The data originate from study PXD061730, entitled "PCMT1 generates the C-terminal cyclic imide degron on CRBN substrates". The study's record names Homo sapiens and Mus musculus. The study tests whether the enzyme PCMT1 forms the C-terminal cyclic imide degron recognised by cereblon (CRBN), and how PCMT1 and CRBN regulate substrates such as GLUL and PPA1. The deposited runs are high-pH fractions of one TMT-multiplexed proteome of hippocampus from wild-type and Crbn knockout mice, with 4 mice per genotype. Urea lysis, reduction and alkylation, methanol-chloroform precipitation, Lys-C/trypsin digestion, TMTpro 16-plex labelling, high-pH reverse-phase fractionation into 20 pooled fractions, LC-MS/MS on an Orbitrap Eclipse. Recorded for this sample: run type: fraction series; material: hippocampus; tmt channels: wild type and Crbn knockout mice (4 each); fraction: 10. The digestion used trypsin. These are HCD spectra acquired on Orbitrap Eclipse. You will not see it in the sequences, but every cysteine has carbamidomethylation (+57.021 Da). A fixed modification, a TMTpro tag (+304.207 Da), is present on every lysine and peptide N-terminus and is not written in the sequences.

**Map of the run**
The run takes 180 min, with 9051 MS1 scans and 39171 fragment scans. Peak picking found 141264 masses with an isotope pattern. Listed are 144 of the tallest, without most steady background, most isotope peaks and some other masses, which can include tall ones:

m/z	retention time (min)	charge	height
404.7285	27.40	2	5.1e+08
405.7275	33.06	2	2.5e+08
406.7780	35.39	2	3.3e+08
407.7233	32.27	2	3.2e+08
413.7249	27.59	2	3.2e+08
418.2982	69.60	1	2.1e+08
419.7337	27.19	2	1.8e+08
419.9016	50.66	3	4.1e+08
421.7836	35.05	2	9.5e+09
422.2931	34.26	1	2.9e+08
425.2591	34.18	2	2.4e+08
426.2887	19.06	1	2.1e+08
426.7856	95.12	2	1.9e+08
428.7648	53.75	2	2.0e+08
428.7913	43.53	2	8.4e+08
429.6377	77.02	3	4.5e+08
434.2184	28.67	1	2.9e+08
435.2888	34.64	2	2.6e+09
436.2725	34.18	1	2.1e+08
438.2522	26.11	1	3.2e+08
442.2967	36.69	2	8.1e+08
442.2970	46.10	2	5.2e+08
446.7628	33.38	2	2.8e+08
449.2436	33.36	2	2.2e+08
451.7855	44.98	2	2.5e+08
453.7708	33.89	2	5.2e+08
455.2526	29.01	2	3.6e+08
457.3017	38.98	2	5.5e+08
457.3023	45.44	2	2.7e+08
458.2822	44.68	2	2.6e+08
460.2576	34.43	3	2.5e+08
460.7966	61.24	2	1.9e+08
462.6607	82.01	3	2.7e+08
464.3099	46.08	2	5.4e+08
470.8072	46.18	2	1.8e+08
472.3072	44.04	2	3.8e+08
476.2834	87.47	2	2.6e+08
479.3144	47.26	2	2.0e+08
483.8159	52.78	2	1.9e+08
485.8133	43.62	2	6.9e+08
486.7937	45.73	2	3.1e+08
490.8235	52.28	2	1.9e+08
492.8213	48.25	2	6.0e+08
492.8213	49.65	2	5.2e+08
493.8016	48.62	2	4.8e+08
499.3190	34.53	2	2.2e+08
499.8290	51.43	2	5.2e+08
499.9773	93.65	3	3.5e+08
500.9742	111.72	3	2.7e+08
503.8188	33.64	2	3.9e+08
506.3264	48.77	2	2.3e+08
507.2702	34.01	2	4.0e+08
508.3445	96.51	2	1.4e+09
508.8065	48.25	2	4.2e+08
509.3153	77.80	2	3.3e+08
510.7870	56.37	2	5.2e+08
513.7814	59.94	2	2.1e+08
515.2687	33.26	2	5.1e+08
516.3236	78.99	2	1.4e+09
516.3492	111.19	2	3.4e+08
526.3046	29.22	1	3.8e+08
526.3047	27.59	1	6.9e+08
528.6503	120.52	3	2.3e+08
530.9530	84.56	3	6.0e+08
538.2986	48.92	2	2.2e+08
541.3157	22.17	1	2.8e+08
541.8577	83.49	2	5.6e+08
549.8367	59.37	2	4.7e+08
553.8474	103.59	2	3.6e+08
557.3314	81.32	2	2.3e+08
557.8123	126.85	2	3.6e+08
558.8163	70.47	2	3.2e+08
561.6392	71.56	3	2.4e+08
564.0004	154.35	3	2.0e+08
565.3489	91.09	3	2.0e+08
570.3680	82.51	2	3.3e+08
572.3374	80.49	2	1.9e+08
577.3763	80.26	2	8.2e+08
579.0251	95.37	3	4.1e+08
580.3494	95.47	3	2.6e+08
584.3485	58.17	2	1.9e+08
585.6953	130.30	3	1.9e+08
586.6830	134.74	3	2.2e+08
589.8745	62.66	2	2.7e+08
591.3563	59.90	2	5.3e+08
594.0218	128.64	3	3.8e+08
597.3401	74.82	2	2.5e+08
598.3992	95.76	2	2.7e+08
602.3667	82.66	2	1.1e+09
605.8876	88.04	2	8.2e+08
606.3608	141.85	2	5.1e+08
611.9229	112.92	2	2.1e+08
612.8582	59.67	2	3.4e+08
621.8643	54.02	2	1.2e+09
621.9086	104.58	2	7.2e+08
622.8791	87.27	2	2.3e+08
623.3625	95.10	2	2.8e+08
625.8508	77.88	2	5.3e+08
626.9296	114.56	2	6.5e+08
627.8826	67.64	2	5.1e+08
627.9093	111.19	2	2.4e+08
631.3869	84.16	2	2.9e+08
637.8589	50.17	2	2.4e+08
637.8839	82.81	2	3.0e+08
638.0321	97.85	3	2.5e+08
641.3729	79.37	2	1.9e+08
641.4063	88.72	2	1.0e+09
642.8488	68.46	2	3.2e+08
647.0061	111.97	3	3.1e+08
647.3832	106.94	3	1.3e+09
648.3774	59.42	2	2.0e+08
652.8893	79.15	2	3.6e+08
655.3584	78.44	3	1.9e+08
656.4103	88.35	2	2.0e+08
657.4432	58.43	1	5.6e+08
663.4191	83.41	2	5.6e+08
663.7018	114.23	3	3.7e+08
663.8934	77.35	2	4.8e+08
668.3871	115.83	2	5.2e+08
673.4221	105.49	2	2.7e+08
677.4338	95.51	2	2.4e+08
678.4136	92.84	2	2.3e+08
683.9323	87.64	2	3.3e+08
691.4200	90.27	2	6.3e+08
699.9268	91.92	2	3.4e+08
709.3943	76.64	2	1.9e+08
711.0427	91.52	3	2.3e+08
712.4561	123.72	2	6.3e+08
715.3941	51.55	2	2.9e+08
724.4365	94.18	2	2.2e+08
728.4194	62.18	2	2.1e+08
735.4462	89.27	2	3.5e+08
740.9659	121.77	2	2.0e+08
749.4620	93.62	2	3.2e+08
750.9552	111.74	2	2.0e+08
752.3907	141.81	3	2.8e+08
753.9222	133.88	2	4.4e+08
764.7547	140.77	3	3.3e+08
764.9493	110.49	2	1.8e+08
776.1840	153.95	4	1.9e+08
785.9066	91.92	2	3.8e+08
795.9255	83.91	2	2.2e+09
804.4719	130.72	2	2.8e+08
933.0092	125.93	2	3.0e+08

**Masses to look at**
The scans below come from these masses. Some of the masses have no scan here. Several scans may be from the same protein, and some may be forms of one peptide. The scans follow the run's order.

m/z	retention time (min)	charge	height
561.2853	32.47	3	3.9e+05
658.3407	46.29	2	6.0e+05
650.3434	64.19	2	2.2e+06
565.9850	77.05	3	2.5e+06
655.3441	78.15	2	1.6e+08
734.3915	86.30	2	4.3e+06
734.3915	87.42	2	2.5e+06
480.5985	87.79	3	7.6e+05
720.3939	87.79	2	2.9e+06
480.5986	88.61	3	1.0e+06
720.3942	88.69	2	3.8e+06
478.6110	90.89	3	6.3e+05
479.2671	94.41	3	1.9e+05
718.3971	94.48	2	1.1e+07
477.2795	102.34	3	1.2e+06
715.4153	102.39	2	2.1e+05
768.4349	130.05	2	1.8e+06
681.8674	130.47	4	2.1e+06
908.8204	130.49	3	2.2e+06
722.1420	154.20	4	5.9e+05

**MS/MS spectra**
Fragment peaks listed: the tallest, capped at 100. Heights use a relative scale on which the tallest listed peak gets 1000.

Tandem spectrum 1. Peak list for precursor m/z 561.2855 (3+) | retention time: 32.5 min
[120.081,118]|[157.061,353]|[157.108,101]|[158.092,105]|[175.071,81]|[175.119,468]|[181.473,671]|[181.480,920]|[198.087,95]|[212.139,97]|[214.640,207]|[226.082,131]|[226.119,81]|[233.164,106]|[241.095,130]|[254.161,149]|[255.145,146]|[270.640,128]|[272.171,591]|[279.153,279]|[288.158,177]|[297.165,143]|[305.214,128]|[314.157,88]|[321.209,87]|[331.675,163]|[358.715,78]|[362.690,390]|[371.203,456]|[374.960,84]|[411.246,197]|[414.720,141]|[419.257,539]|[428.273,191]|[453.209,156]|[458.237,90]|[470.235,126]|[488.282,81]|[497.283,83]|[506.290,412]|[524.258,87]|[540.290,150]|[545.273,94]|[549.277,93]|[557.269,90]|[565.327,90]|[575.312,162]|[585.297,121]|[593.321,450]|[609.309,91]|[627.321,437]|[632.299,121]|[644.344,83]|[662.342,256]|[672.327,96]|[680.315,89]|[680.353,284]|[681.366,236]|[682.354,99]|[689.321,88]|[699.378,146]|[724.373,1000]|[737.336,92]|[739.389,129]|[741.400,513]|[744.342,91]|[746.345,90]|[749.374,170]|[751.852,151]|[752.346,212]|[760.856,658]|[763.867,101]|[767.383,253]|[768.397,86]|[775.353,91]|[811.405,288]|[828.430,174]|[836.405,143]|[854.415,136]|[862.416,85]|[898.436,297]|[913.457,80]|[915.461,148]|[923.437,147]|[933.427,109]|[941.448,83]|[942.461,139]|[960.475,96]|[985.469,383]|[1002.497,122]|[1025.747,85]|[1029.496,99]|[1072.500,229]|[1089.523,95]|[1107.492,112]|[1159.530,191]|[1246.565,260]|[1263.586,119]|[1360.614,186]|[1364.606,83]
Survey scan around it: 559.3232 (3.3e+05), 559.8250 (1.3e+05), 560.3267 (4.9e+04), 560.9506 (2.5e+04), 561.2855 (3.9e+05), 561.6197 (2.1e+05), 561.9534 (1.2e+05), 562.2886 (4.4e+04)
Matches:
* NSSSSSSPSERPR | almost certain
Protein: Echinoderm microtubule-associated protein-like 3 (Eml3, Q8VC03)
Peaks accounted for: 157.061 -> internal-SS-H2O, 157.108 -> y1-H2O+, 158.092 -> y1-NH3+, 175.071 -> internal-SS, 175.119 -> y1+, 214.640 -> y3++, 254.161 -> y2-H2O+, 255.145 -> y2-NH3+, 272.171 -> y2+, 305.214 -> whole tag, 362.690 -> y6-NH3++, 371.203 -> y6++, 411.246 -> y3-NH3+, 414.720 -> y7++, 419.257 -> b1+, 428.273 -> y3+, 458.237 -> y8++, 470.235 -> internal-PSER, 488.282 -> b2-H2O+, 506.290 -> b2+, 540.290 -> y4-NH3+, 545.273 -> y10++, 565.327 -> a3+, 575.312 -> b3-H2O+, 593.321 -> b3+, 627.321 -> y5-NH3+, 632.299 -> y12++, 644.344 -> y5+, 662.342 -> b4-H2O+, 680.353 -> b4+, 724.373 -> y6-NH3+, 739.389 -> a5+, 741.400 -> y6+, 749.374 -> b5-H2O+, 767.383 -> b5+, 811.405 -> y7-NH3+, 828.430 -> y7+, 836.405 -> b6-H2O+, 854.415 -> b6+, 898.436 -> y8-NH3+, 913.457 -> a7+, 915.461 -> y8+, 923.437 -> b7-H2O+, 941.448 -> b7+, 985.469 -> y9-NH3+, 1002.497 -> y9+, 1072.500 -> y10-NH3+, 1089.523 -> y10+, 1159.530 -> y11-NH3+, 1246.565 -> y12-NH3+, 1263.586 -> y12+

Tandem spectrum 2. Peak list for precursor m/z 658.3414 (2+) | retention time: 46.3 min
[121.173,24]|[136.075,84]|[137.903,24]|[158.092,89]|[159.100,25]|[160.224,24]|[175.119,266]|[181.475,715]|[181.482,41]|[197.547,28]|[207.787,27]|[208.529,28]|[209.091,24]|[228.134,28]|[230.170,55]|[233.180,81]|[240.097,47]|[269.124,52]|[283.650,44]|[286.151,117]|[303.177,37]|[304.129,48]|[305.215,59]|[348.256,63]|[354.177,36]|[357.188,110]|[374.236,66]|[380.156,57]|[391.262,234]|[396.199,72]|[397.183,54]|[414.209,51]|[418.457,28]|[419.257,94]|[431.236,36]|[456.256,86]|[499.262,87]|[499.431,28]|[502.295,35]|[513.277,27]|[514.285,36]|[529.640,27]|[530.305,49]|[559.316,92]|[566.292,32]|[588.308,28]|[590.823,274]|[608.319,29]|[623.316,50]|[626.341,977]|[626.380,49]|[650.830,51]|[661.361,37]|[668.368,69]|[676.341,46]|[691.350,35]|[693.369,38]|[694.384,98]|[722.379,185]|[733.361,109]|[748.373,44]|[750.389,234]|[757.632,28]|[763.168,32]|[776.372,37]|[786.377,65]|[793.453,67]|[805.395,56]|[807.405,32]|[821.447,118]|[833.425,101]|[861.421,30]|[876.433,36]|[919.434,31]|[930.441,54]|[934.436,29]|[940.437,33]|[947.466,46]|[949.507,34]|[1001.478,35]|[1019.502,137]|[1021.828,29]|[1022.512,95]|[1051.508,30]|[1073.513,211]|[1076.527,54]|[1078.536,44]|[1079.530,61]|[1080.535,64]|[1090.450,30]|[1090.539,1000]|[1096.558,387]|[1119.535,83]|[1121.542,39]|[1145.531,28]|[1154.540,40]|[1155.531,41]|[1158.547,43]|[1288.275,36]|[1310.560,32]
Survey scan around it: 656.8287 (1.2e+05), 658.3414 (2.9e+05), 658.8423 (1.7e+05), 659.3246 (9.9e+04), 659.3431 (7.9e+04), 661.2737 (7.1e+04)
Matches:
* NM[Oxidation]GYVQQR | almost certain
Protein: Mitotic checkpoint protein BUB3 (Bub3, Q9WVA3)
Peaks accounted for: 136.075 -> immonium Y, 158.092 -> y1-NH3+, 175.119 -> y1+, 286.151 -> y2-NH3+, 303.177 -> y2+, 305.215 -> whole tag, 391.262 -> a1+, 414.209 -> y3-NH3+, 419.257 -> b1+, 431.236 -> y3+, 502.295 -> b2-CH4SO+, 513.277 -> y4-NH3+, 530.305 -> y4+, 559.316 -> b3-CH4SO+, 566.292 -> b2+, 623.316 -> b3+, 626.341 -> prec-CH4SO++, 676.341 -> y5-NH3+, 693.369 -> y5+, 722.379 -> b4-CH4SO+, 733.361 -> y6-NH3+, 750.389 -> y6+, 786.377 -> b4+, 821.447 -> b5-CH4SO+, 833.425 -> y7-CH4SO+, 949.507 -> b6-CH4SO+

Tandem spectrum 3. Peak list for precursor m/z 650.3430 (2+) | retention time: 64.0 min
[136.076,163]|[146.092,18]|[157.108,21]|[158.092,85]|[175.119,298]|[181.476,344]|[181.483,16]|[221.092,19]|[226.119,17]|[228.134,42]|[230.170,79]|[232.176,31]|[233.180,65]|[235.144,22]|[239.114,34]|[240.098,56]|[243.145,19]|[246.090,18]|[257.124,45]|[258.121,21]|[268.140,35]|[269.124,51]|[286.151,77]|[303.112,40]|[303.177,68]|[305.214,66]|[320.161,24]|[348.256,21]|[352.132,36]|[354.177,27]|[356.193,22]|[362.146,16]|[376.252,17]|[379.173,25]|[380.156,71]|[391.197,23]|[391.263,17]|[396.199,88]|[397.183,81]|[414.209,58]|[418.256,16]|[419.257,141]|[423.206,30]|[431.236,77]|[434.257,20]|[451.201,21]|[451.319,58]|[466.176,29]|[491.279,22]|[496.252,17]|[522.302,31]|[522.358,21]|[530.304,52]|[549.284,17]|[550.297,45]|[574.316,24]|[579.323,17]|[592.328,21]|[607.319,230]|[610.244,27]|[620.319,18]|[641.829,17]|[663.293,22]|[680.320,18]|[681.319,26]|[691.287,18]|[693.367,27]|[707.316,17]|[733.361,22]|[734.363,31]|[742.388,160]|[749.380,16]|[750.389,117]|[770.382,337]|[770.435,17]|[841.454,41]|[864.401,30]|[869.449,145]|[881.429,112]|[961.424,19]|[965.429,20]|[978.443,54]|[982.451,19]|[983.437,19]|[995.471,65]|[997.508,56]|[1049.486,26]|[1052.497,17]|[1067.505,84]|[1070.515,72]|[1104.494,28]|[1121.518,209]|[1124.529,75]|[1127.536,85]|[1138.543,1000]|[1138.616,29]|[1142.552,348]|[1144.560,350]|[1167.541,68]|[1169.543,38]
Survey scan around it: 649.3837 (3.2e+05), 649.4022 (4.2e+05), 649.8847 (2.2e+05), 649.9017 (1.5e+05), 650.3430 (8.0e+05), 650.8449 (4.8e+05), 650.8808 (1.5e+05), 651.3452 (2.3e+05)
Compared with scan 2, the neutral mass is about 16.00 Da lighter. Recurring here: that scan's b1+, y1+, y2+, y3+, y4+, y5+ and y6+. Moved by the same mass: that scan's b2+ to 550.297, b3+ to 607.319, b4+ to 770.382.
Matches:
* NMGYVQQR | almost certain
Protein: Mitotic checkpoint protein BUB3 (Bub3, Q9WVA3)
Peaks accounted for: 136.076 -> immonium Y, 157.108 -> y1-H2O+, 158.092 -> y1-NH3+, 175.119 -> y1+, 286.151 -> y2-NH3+, 303.177 -> y2+, 305.214 -> whole tag, 320.161 -> internal-GYV, 352.132 -> internal-MGY, 356.193 -> internal-VQQ, 391.197 -> internal-YVQ, 391.263 -> a1+, 414.209 -> y3-NH3+, 419.257 -> b1+, 431.236 -> y3+, 451.201 -> internal-MGYV, 522.302 -> a2+, 530.304 -> y4+, 550.297 -> b2+, 579.323 -> a3+, 607.319 -> b3+, 641.829 -> prec-NH3++, 693.367 -> y5+, 733.361 -> y6-NH3+, 742.388 -> a4+, 750.389 -> y6+, 770.382 -> b4+, 841.454 -> a5+, 864.401 -> y7-NH3+, 869.449 -> b5+, 881.429 -> y7+, 997.508 -> b6+

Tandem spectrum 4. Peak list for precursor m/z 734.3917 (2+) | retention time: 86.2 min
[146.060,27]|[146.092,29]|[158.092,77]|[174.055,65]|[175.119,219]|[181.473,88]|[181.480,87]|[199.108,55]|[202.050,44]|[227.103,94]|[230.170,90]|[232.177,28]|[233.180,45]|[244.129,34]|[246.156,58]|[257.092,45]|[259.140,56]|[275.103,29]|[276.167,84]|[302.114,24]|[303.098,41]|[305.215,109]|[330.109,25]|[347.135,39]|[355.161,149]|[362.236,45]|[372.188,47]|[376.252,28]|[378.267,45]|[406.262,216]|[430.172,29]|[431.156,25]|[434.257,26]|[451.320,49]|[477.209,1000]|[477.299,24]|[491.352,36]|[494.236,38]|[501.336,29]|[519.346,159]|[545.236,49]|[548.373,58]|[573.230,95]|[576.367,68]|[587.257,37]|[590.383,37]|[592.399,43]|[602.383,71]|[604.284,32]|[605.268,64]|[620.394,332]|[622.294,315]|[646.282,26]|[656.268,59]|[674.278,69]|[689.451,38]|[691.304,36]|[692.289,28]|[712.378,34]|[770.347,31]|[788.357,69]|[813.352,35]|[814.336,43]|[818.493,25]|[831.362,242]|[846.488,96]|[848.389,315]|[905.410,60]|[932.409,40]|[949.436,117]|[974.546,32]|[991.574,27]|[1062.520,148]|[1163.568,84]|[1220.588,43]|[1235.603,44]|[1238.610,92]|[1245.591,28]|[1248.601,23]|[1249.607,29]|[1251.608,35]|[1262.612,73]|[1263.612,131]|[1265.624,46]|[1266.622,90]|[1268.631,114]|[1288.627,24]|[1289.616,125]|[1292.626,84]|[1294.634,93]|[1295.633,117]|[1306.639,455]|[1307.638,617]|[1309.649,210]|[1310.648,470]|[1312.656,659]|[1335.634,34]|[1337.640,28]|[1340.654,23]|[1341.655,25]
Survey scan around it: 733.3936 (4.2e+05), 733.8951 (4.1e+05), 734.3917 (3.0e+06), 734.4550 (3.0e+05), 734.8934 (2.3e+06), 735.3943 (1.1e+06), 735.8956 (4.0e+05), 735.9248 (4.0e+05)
Matches:
* TLTPEQW[Dioxidation]TR | highly likely
Protein: BolA-like protein 2 (Bola2, Q8BGS2)
Peaks accounted for: 158.092 -> y1-NH3+, 175.119 -> y1+, 259.140 -> y2-NH3+, 276.167 -> y2+, 305.215 -> whole tag, 355.161 -> internal-PEQ, 378.267 -> a1+, 406.262 -> b1+, 477.209 -> y3-NH3+, 491.352 -> a2+, 494.236 -> y3+, 501.336 -> b2-H2O+, 519.346 -> b2+, 573.230 -> internal-PEQW[Dioxidation], 592.399 -> a3+, 602.383 -> b3-H2O+, 604.284 -> y4-H2O+, 605.268 -> y4-NH3+, 620.394 -> b3+, 622.294 -> y4+, 674.278 -> internal-PEQW[Dioxidation]T, 818.493 -> a5+, 831.362 -> y6-NH3+, 846.488 -> b5+, 848.389 -> y6+, 932.409 -> y7-NH3+, 949.436 -> y7+, 974.546 -> b6+, 1062.520 -> y8+

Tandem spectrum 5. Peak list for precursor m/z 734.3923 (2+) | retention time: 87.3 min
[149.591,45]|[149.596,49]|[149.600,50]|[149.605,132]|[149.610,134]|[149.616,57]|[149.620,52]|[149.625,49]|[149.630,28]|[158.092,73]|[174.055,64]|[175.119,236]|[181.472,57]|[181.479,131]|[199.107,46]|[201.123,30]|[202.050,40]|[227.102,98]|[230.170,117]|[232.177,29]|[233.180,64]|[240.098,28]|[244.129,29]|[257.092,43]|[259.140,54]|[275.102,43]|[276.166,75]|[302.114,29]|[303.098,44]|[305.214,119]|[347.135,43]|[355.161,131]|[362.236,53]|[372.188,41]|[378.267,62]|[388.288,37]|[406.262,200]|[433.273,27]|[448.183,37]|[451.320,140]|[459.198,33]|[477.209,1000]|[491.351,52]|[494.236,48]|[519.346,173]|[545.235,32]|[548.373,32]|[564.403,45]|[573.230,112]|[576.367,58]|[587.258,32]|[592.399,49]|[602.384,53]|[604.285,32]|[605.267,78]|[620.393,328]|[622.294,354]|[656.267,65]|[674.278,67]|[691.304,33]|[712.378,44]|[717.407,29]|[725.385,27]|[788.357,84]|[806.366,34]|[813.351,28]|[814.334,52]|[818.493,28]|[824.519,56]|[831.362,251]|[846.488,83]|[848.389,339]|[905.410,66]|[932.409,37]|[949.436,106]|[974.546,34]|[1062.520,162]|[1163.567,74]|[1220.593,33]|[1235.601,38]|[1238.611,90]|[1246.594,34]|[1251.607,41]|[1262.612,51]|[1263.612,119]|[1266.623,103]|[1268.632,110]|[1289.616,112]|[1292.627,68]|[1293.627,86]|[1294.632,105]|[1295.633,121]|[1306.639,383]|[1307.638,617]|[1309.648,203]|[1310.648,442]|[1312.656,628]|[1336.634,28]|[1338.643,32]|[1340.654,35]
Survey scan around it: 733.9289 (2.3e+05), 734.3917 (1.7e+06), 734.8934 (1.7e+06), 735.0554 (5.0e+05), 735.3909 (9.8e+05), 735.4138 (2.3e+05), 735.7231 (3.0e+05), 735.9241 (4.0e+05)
The same precursor as scan 4. Recurring here: that scan's b6+, y1+, y2+, y3+, y4+, y6+, y7+ and y8+.
Matches:
* TLTPEQW[Dioxidation]TR | highly likely
Protein: BolA-like protein 2 (Bola2, Q8BGS2)
Peaks accounted for: 158.092 -> y1-NH3+, 175.119 -> y1+, 259.140 -> y2-NH3+, 276.166 -> y2+, 305.214 -> whole tag, 355.161 -> internal-PEQ, 378.267 -> a1+, 406.262 -> b1+, 448.183 -> internal-QW[Dioxidation]T, 477.209 -> y3-NH3+, 491.351 -> a2+, 494.236 -> y3+, 519.346 -> b2+, 573.230 -> internal-PEQW[Dioxidation], 592.399 -> a3+, 602.384 -> b3-H2O+, 604.285 -> y4-H2O+, 605.267 -> y4-NH3+, 620.393 -> b3+, 622.294 -> y4+, 674.278 -> internal-PEQW[Dioxidation]T, 725.385 -> prec-H2O++, 818.493 -> a5+, 831.362 -> y6-NH3+, 846.488 -> b5+, 848.389 -> y6+, 932.409 -> y7-NH3+, 949.436 -> y7+, 974.546 -> b6+, 1062.520 -> y8+

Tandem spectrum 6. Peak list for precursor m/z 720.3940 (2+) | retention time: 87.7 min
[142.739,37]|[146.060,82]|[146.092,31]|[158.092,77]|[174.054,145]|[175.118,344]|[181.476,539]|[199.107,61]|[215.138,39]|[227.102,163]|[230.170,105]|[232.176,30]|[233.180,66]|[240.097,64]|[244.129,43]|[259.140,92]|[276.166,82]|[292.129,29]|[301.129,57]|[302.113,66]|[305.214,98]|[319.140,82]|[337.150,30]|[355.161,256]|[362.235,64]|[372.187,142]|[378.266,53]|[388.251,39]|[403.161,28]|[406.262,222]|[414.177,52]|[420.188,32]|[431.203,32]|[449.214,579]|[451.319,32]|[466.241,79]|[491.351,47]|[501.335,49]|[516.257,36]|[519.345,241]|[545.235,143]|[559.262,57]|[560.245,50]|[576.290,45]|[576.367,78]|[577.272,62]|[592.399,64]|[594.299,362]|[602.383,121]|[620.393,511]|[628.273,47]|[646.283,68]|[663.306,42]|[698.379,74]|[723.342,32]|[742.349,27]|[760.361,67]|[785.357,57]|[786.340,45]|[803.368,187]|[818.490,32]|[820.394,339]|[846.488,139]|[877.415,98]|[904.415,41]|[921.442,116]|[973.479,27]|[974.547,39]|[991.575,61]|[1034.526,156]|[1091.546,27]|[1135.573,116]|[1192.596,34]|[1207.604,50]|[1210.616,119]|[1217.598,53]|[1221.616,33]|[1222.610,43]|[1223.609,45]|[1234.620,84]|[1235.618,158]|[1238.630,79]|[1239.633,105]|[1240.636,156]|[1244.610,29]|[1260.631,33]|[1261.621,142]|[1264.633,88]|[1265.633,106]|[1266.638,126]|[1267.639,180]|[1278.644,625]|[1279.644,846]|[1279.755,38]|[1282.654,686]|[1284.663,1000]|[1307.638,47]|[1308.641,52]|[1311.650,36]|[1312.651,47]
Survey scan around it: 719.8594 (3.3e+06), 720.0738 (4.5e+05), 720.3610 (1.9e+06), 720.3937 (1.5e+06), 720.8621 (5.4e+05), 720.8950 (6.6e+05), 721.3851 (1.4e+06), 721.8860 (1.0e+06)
Compared with scan 4, this peptide measures about 28.00 Da lighter. The peaks in common include scan 4's b1+, b2+, b3+, b5+, b6+, y1+ and y2+. Moved by the same mass: scan 4's y3+ to 466.241, y4+ to 594.299, y6+ to 820.394, y7+ to 921.442, y8+ to 1034.526.
Matches:
* TLTPEQW[Trp->Kynurenin]TR | highly likely
Protein: BolA-like protein 2 (Bola2, Q8BGS2)
Peaks accounted for: 158.092 -> y1-NH3+, 175.118 -> y1+, 259.140 -> y2-NH3+, 276.166 -> y2+, 305.214 -> whole tag, 337.150 -> internal-PEQ-H2O, 355.161 -> internal-PEQ, 378.266 -> a1+, 406.262 -> b1+, 420.188 -> internal-QW[Trp->Kynurenin]T, 449.214 -> y3-NH3+, 466.241 -> y3+, 491.351 -> a2+, 501.335 -> b2-H2O+, 519.345 -> b2+, 545.235 -> internal-PEQW[Trp->Kynurenin], 576.290 -> y4-H2O+, 577.272 -> y4-NH3+, 592.399 -> a3+, 594.299 -> y4+, 602.383 -> b3-H2O+, 620.393 -> b3+, 646.283 -> internal-PEQW[Trp->Kynurenin]T, 723.342 -> y5+, 803.368 -> y6-NH3+, 818.490 -> a5+, 820.394 -> y6+, 846.488 -> b5+, 904.415 -> y7-NH3+, 921.442 -> y7+, 974.547 -> b6+, 1034.526 -> y8+

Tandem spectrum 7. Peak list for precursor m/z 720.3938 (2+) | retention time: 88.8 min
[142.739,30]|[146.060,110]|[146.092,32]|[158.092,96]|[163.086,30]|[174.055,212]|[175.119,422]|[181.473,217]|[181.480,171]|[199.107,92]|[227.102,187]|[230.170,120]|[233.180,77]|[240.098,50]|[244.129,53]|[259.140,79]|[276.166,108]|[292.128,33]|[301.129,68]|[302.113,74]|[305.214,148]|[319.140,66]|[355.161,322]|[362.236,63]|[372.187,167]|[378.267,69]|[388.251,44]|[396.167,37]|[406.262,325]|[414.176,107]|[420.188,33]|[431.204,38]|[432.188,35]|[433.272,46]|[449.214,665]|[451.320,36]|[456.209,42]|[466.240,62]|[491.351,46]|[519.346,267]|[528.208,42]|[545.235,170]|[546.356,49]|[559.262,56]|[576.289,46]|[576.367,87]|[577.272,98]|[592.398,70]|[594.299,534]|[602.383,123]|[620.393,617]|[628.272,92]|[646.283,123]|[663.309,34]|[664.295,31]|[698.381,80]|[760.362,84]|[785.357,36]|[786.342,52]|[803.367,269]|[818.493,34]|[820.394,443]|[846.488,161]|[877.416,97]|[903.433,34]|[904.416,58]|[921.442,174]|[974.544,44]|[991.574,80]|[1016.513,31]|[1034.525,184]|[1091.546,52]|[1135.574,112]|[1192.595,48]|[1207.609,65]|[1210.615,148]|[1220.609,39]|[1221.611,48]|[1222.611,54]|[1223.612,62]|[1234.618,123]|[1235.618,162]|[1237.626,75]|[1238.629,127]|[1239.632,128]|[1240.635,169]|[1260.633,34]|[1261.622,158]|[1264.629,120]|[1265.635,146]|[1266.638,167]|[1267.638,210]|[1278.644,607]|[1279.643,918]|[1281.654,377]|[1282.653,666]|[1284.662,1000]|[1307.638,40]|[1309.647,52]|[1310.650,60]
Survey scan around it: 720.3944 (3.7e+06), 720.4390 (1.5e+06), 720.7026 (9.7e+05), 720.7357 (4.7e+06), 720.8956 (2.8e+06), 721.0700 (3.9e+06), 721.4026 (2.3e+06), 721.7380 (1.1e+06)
The same precursor as scan 6. Shared peaks include that scan's b6+, y1+, y2+, y3+, y4+, y6+, y7+ and y8+.
Matches:
* TLTPEQW[Trp->Kynurenin]TR | highly likely
Protein: BolA-like protein 2 (Bola2, Q8BGS2)
Peaks accounted for: 158.092 -> y1-NH3+, 175.119 -> y1+, 259.140 -> y2-NH3+, 276.166 -> y2+, 305.214 -> whole tag, 355.161 -> internal-PEQ, 378.267 -> a1+, 406.262 -> b1+, 420.188 -> internal-QW[Trp->Kynurenin]T, 449.214 -> y3-NH3+, 456.209 -> internal-TPEQ, 466.240 -> y3+, 491.351 -> a2+, 519.346 -> b2+, 545.235 -> internal-PEQW[Trp->Kynurenin], 576.289 -> y4-H2O+, 577.272 -> y4-NH3+, 592.398 -> a3+, 594.299 -> y4+, 602.383 -> b3-H2O+, 620.393 -> b3+, 646.283 -> internal-PEQW[Trp->Kynurenin]T, 803.367 -> y6-NH3+, 818.493 -> a5+, 820.394 -> y6+, 846.488 -> b5+, 903.433 -> y7-H2O+, 904.416 -> y7-NH3+, 921.442 -> y7+, 974.544 -> b6+, 1016.513 -> y8-H2O+, 1034.525 -> y8+

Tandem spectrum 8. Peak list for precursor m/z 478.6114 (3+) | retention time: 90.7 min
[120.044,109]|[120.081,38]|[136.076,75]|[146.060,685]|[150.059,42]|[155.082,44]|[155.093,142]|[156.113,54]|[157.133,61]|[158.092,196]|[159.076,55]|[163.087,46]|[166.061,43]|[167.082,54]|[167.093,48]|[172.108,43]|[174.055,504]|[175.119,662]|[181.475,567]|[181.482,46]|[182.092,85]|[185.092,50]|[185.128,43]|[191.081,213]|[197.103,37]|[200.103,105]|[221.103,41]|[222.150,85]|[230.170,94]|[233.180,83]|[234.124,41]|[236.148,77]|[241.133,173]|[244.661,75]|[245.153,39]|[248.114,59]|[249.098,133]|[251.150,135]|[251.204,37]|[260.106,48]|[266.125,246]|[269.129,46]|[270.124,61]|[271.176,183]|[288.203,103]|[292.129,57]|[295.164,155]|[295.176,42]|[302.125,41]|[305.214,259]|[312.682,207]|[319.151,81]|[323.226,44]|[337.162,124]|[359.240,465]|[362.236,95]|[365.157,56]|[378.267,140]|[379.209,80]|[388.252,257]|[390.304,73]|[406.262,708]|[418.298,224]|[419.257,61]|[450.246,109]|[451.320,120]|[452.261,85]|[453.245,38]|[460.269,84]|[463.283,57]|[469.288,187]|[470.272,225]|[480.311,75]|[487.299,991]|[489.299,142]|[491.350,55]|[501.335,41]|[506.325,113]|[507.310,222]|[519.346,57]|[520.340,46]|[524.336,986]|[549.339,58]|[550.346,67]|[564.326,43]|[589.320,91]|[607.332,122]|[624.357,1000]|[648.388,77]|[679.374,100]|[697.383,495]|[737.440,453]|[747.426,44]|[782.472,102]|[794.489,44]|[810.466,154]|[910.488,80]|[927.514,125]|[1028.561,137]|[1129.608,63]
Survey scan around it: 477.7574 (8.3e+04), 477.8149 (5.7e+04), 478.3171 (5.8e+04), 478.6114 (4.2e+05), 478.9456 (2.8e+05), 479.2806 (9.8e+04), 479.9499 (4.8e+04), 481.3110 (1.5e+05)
Matches:
* TTW[Trp->Kynurenin]LHQALR | highly likely
Protein: C-terminal-binding protein 1 (Ctbp1, O88712)
Peaks accounted for: 157.133 -> internal-AL-CO, 158.092 -> y1-NH3+, 172.108 -> internal-QA-CO, 175.119 -> y1+, 185.128 -> internal-AL, 200.103 -> internal-QA, 251.150 -> internal-LH, 266.125 -> internal-HQ, 271.176 -> y2-NH3+, 288.203 -> y2+, 292.129 -> internal-TW[Trp->Kynurenin], 305.214 -> whole tag, 312.682 -> y5++, 337.162 -> internal-HQA, 359.240 -> y3+, 378.267 -> a1+, 379.209 -> internal-LHQ, 406.262 -> b1+, 450.246 -> internal-LHQA, 469.288 -> y4-H2O+, 470.272 -> y4-NH3+, 487.299 -> y4+, 489.299 -> b2-H2O+, 507.310 -> b2+, 607.332 -> y5-NH3+, 624.357 -> y5+, 679.374 -> b3-H2O+, 697.383 -> b3+, 737.440 -> y6+, 782.472 -> a4+, 810.466 -> b4+, 910.488 -> y7-NH3+, 927.514 -> y7+, 1028.561 -> y8+

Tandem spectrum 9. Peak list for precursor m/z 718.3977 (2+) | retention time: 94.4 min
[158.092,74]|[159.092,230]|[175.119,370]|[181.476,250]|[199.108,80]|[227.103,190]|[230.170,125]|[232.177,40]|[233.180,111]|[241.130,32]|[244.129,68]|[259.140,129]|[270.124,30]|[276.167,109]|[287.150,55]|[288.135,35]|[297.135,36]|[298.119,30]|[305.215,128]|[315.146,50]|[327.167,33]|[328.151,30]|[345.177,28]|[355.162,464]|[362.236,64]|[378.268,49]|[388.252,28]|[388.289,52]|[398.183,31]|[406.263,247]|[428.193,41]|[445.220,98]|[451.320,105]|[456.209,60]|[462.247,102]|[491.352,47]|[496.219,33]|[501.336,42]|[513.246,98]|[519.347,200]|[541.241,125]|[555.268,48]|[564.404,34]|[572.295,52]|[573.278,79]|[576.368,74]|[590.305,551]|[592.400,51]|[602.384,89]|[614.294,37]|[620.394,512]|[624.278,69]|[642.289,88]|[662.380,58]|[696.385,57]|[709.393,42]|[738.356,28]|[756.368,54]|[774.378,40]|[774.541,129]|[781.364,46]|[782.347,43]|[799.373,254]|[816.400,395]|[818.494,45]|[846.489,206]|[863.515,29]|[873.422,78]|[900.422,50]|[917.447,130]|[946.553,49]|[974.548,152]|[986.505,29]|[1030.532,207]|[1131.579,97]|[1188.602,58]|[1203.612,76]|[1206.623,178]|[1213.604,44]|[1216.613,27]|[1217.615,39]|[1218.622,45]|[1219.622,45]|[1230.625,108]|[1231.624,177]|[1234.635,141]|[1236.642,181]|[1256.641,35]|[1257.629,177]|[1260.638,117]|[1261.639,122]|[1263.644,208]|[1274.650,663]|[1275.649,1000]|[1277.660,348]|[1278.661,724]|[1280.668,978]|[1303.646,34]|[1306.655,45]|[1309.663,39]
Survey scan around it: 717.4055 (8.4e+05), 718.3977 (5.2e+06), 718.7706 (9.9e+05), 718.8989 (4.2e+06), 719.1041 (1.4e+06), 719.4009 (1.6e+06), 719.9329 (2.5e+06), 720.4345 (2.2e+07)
Against scan 7, this peptide measures about 3.99 Da lighter. The peaks in common include scan 7's b1+, b2+, b3+, b5+, b6+, y1+ and y2+. Moved by the same mass: scan 7's y3+ to 462.247, y4+ to 590.305, y6+ to 816.400, y7+ to 917.447, y8+ to 1030.532.
Matches:
* TLTPEQWTR | almost certain
Protein: BolA-like protein 2 (Bola2, Q8BGS2)
Peaks accounted for: 158.092 -> y1-NH3+, 159.092 -> immonium W, 175.119 -> y1+, 259.140 -> y2-NH3+, 276.167 -> y2+, 305.215 -> whole tag, 328.151 -> internal-TPE, 355.162 -> internal-PEQ, 378.268 -> a1+, 406.263 -> b1+, 445.220 -> y3-NH3+, 456.209 -> internal-TPEQ, 462.247 -> y3+, 491.352 -> a2+, 501.336 -> b2-H2O+, 519.347 -> b2+, 541.241 -> internal-PEQW, 572.295 -> y4-H2O+, 573.278 -> y4-NH3+, 590.305 -> y4+, 592.400 -> a3+, 602.384 -> b3-H2O+, 620.394 -> b3+, 642.289 -> internal-PEQWT, 709.393 -> prec-H2O++, 799.373 -> y6-NH3+, 816.400 -> y6+, 818.494 -> a5+, 846.489 -> b5+, 900.422 -> y7-NH3+, 917.447 -> y7+, 946.553 -> a6+, 974.548 -> b6+, 1030.532 -> y8+

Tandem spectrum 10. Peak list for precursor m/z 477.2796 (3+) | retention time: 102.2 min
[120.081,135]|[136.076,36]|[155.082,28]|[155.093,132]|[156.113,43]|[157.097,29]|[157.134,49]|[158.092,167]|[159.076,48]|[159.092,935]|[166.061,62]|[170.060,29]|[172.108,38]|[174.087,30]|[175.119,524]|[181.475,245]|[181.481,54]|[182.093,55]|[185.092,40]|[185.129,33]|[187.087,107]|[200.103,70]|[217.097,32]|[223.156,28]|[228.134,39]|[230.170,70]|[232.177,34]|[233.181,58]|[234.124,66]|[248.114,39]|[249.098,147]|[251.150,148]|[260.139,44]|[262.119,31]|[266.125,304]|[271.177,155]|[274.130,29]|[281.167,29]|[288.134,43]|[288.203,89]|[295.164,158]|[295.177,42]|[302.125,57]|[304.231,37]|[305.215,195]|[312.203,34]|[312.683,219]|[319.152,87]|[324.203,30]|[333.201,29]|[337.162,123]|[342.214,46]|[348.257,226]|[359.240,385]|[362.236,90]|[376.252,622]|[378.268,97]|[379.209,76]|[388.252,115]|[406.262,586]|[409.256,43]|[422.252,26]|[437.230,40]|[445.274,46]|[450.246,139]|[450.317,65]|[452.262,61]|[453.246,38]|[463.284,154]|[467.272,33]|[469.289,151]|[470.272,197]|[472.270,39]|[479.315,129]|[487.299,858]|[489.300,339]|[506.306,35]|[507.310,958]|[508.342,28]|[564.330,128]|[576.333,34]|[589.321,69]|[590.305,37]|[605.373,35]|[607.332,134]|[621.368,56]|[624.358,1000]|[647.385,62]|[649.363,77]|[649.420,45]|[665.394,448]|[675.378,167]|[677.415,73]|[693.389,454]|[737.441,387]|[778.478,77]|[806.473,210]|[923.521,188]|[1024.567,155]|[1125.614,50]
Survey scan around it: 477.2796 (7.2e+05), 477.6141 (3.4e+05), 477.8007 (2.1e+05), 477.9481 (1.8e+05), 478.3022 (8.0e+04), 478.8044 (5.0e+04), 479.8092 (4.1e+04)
Compared with scan 8, the neutral mass is about 4.00 Da lighter. Recurring here: that scan's b2+, y1+, y2+, y3+, y4+, y5+, y5++ and y6+. Shifted by that mass: scan 8's b3+ to 693.389, b4+ to 806.473, y7+ to 923.521, y8+ to 1024.567.
Matches:
* TTWLHQALR | almost certain
Protein: C-terminal-binding protein 1 (Ctbp1, O88712)
Peaks accounted for: 157.134 -> internal-AL-CO, 158.092 -> y1-NH3+, 159.092 -> immonium W, 172.108 -> internal-QA-CO, 175.119 -> y1+, 185.129 -> internal-AL, 200.103 -> internal-QA, 223.156 -> internal-LH-CO, 251.150 -> internal-LH, 260.139 -> internal-TW-CO, 266.125 -> internal-HQ, 271.177 -> y2-NH3+, 288.134 -> internal-TW, 288.203 -> y2+, 305.215 -> whole tag, 312.683 -> y5++, 337.162 -> internal-HQA, 342.214 -> y3-NH3+, 359.240 -> y3+, 378.268 -> a1+, 379.209 -> internal-LHQ, 406.262 -> b1+, 437.230 -> internal-WLH, 450.246 -> internal-LHQA, 469.289 -> y4-H2O+, 470.272 -> y4-NH3+, 472.270 -> b5++, 479.315 -> a2+, 487.299 -> y4+, 489.300 -> b2-H2O+, 507.310 -> b2+, 607.332 -> y5-NH3+, 624.358 -> y5+, 665.394 -> a3+, 675.378 -> b3-H2O+, 693.389 -> b3+, 737.441 -> y6+, 778.478 -> a4+, 806.473 -> b4+, 923.521 -> y7+, 1024.567 -> y8+

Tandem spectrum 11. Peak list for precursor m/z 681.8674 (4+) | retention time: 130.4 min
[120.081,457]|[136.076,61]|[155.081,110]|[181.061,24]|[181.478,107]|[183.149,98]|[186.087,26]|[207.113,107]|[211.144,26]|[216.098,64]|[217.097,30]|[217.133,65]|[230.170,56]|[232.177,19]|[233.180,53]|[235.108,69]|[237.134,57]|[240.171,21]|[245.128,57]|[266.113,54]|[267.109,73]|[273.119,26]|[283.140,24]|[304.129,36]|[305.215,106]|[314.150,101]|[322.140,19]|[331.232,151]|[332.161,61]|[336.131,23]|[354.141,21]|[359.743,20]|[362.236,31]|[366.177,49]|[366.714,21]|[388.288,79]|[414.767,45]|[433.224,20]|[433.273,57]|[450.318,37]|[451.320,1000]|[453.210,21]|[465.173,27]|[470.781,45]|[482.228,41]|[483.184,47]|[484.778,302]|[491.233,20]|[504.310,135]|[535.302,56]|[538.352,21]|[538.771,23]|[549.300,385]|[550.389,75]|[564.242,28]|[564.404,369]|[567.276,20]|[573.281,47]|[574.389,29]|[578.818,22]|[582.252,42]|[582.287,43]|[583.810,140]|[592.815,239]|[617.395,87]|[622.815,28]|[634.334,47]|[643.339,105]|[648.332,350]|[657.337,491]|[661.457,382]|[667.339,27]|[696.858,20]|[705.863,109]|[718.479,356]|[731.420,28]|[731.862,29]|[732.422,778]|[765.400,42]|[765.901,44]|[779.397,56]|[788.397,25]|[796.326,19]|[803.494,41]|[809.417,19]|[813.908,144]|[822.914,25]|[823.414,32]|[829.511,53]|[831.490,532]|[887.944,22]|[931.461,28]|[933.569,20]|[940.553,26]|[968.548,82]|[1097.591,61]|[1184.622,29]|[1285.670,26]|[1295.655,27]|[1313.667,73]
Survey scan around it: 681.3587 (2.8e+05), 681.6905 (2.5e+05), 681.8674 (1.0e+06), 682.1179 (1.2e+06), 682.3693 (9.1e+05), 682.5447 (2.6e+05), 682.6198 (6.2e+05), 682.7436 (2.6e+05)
Matches:
* GAALDVHESEPFSFSQGPLK | almost certain
Protein: C-terminal-binding protein 1 (Ctbp1, O88712)
Peaks accounted for: 120.081 -> immonium F, 155.081 -> internal-GP, 183.149 -> internal-PL-CO, 186.087 -> internal-QG, 207.113 -> internal-FS-CO, 211.144 -> internal-PL, 216.098 -> internal-SQ, 217.097 -> internal-FS-H2O, 217.133 -> internal-PF-CO, 235.108 -> internal-FS, 237.134 -> internal-VH, 245.128 -> internal-PF, 267.109 -> internal-HE, 273.119 -> internal-SQG, 283.140 -> internal-QGP, 304.129 -> internal-SFS-H2O, 305.215 -> whole tag, 314.150 -> internal-PFS-H2O, 322.140 -> internal-SFS, 331.232 -> y3++, 332.161 -> internal-PFS, 336.131 -> internal-HES-H2O, 354.141 -> internal-HES, 359.743 -> y4++, 362.236 -> b1+, 366.177 -> internal-VHE, 433.273 -> b2+, 451.320 -> y1+, 453.210 -> internal-VHES, 483.184 -> internal-HESE, 484.778 -> b7++, 504.310 -> b3+, 549.300 -> b8++, 564.404 -> y2+, 583.810 -> b9-H2O++, 592.815 -> b9++, 617.395 -> b4+, 648.332 -> b10-H2O++, 657.337 -> b10++, 661.457 -> y3+, 696.858 -> b11-H2O++, 705.863 -> b11++, 718.479 -> y4+, 732.422 -> b5+, 779.397 -> b12++, 803.494 -> a6+, 813.908 -> b13-H2O++, 822.914 -> b13++, 823.414 -> b13++ isotope, 829.511 -> y5-NH3+, 831.490 -> b6+, 933.569 -> y6+, 940.553 -> a7+, 968.548 -> b7+, 1097.591 -> b8+, 1184.622 -> b9+, 1285.670 -> a10+, 1295.655 -> b10-H2O+, 1313.667 -> b10+

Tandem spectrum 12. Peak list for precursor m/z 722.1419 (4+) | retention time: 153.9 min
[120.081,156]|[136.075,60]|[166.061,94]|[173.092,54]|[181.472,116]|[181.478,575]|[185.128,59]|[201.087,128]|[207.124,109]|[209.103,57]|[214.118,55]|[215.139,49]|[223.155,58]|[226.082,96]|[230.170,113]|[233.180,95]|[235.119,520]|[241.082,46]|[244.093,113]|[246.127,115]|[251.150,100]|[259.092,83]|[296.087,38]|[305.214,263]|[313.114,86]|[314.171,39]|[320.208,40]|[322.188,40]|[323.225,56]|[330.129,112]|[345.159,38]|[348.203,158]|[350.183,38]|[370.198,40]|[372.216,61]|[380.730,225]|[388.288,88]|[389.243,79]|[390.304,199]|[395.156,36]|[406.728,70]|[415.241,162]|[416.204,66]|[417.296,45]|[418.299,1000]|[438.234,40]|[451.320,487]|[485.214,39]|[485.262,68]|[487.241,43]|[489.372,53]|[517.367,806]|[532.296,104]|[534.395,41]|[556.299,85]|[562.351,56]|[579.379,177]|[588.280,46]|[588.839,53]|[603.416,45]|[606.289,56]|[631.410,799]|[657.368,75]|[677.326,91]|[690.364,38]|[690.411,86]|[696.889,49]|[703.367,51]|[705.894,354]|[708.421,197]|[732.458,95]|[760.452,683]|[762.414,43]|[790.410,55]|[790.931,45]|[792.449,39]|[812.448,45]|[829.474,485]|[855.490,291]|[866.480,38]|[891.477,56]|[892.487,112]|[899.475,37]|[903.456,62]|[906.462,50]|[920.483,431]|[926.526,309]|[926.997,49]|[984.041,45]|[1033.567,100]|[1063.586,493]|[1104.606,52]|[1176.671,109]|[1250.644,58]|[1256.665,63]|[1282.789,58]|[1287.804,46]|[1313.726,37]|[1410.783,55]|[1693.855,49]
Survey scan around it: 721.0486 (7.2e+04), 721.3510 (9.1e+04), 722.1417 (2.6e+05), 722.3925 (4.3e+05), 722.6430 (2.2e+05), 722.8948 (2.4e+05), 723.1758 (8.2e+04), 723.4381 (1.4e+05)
Matches:
* LVNECLAEELPHIHAFEQK | almost certain
Protein: BolA-like protein 2 (Bola2, Q8BGS2)
Peaks accounted for: 120.081 -> immonium F, 173.092 -> internal-AE-CO, 185.128 -> internal-LA, 201.087 -> internal-AE, 207.124 -> internal-PH-CO, 209.103 -> internal-HA, 214.118 -> internal-VN, 223.155 -> internal-HI-CO, 226.082 -> internal-NE-H2O, 235.119 -> internal-PH, 241.082 -> internal-EE-H2O, 244.093 -> internal-NE, 251.150 -> internal-HI, 259.092 -> internal-EE, 305.214 -> whole tag, 314.171 -> internal-LAE, 322.188 -> internal-IHA, 330.129 -> internal-AEE, 345.159 -> internal-CLA, 348.203 -> internal-LPH, 390.304 -> a1+, 418.299 -> b1+, 451.320 -> y1+, 485.214 -> internal-HAFE, 485.262 -> internal-PHIH, 489.372 -> a2+, 517.367 -> b2+, 532.296 -> y6++, 556.299 -> internal-PHIHA, 562.351 -> y2-NH3+, 579.379 -> y2+, 588.839 -> y7++, 603.416 -> a3+, 631.410 -> b3+, 657.368 -> y8++, 690.411 -> y3-H2O+, 696.889 -> y9-H2O++, 703.367 -> internal-PHIHAF, 705.894 -> y9++, 708.421 -> y3+, 732.458 -> a4+, 760.452 -> b4+, 855.490 -> y4+, 891.477 -> y12++, 892.487 -> a5+, 903.456 -> b5-NH3+, 920.483 -> b5+, 926.526 -> y5+, 926.997 -> y13++, 1033.567 -> b6+, 1063.586 -> y6+, 1104.606 -> b7+, 1176.671 -> y7+, 1313.726 -> y8+, 1410.783 -> y9+

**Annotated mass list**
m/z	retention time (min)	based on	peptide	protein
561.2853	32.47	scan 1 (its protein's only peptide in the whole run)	NSSSSSSPSERPR	Eml3 (rests on one peptide)
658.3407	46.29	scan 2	NM[Oxidation]GYVQQR	Bub3
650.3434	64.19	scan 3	NMGYVQQR	Bub3
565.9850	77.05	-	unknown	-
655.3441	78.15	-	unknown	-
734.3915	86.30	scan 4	TLTPEQW[Dioxidation]TR	Bola2
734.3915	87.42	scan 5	TLTPEQW[Dioxidation]TR	Bola2
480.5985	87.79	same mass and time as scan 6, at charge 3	TLTPEQW[Trp->Kynurenin]TR	Bola2
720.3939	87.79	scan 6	TLTPEQW[Trp->Kynurenin]TR	Bola2
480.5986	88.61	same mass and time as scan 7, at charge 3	TLTPEQW[Trp->Kynurenin]TR	Bola2
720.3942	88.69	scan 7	TLTPEQW[Trp->Kynurenin]TR	Bola2
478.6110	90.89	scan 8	TTW[Trp->Kynurenin]LHQALR	Ctbp1
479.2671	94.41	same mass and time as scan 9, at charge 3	TLTPEQWTR	Bola2
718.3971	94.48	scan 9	TLTPEQWTR	Bola2
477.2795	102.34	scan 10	TTWLHQALR	Ctbp1
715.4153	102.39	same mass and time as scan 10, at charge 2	TTWLHQALR	Ctbp1
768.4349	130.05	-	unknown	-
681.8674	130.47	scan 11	GAALDVHESEPFSFSQGPLK	Ctbp1
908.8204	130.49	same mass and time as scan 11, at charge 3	GAALDVHESEPFSFSQGPLK	Ctbp1
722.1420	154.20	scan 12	LVNECLAEELPHIHAFEQK	Bola2

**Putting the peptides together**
- Scans 4, 5, 6, 7, 9 and 12: 2 peptides of BolA-like protein 2 (Bola2, Q8BGS2). These scans cover residues 55-82 of its 86 residues.
- Scans 8, 10 and 11: 2 peptides of C-terminal-binding protein 1 (Ctbp1, O88712). These scans cover residues 143-151 and 286-305 of its 441 residues.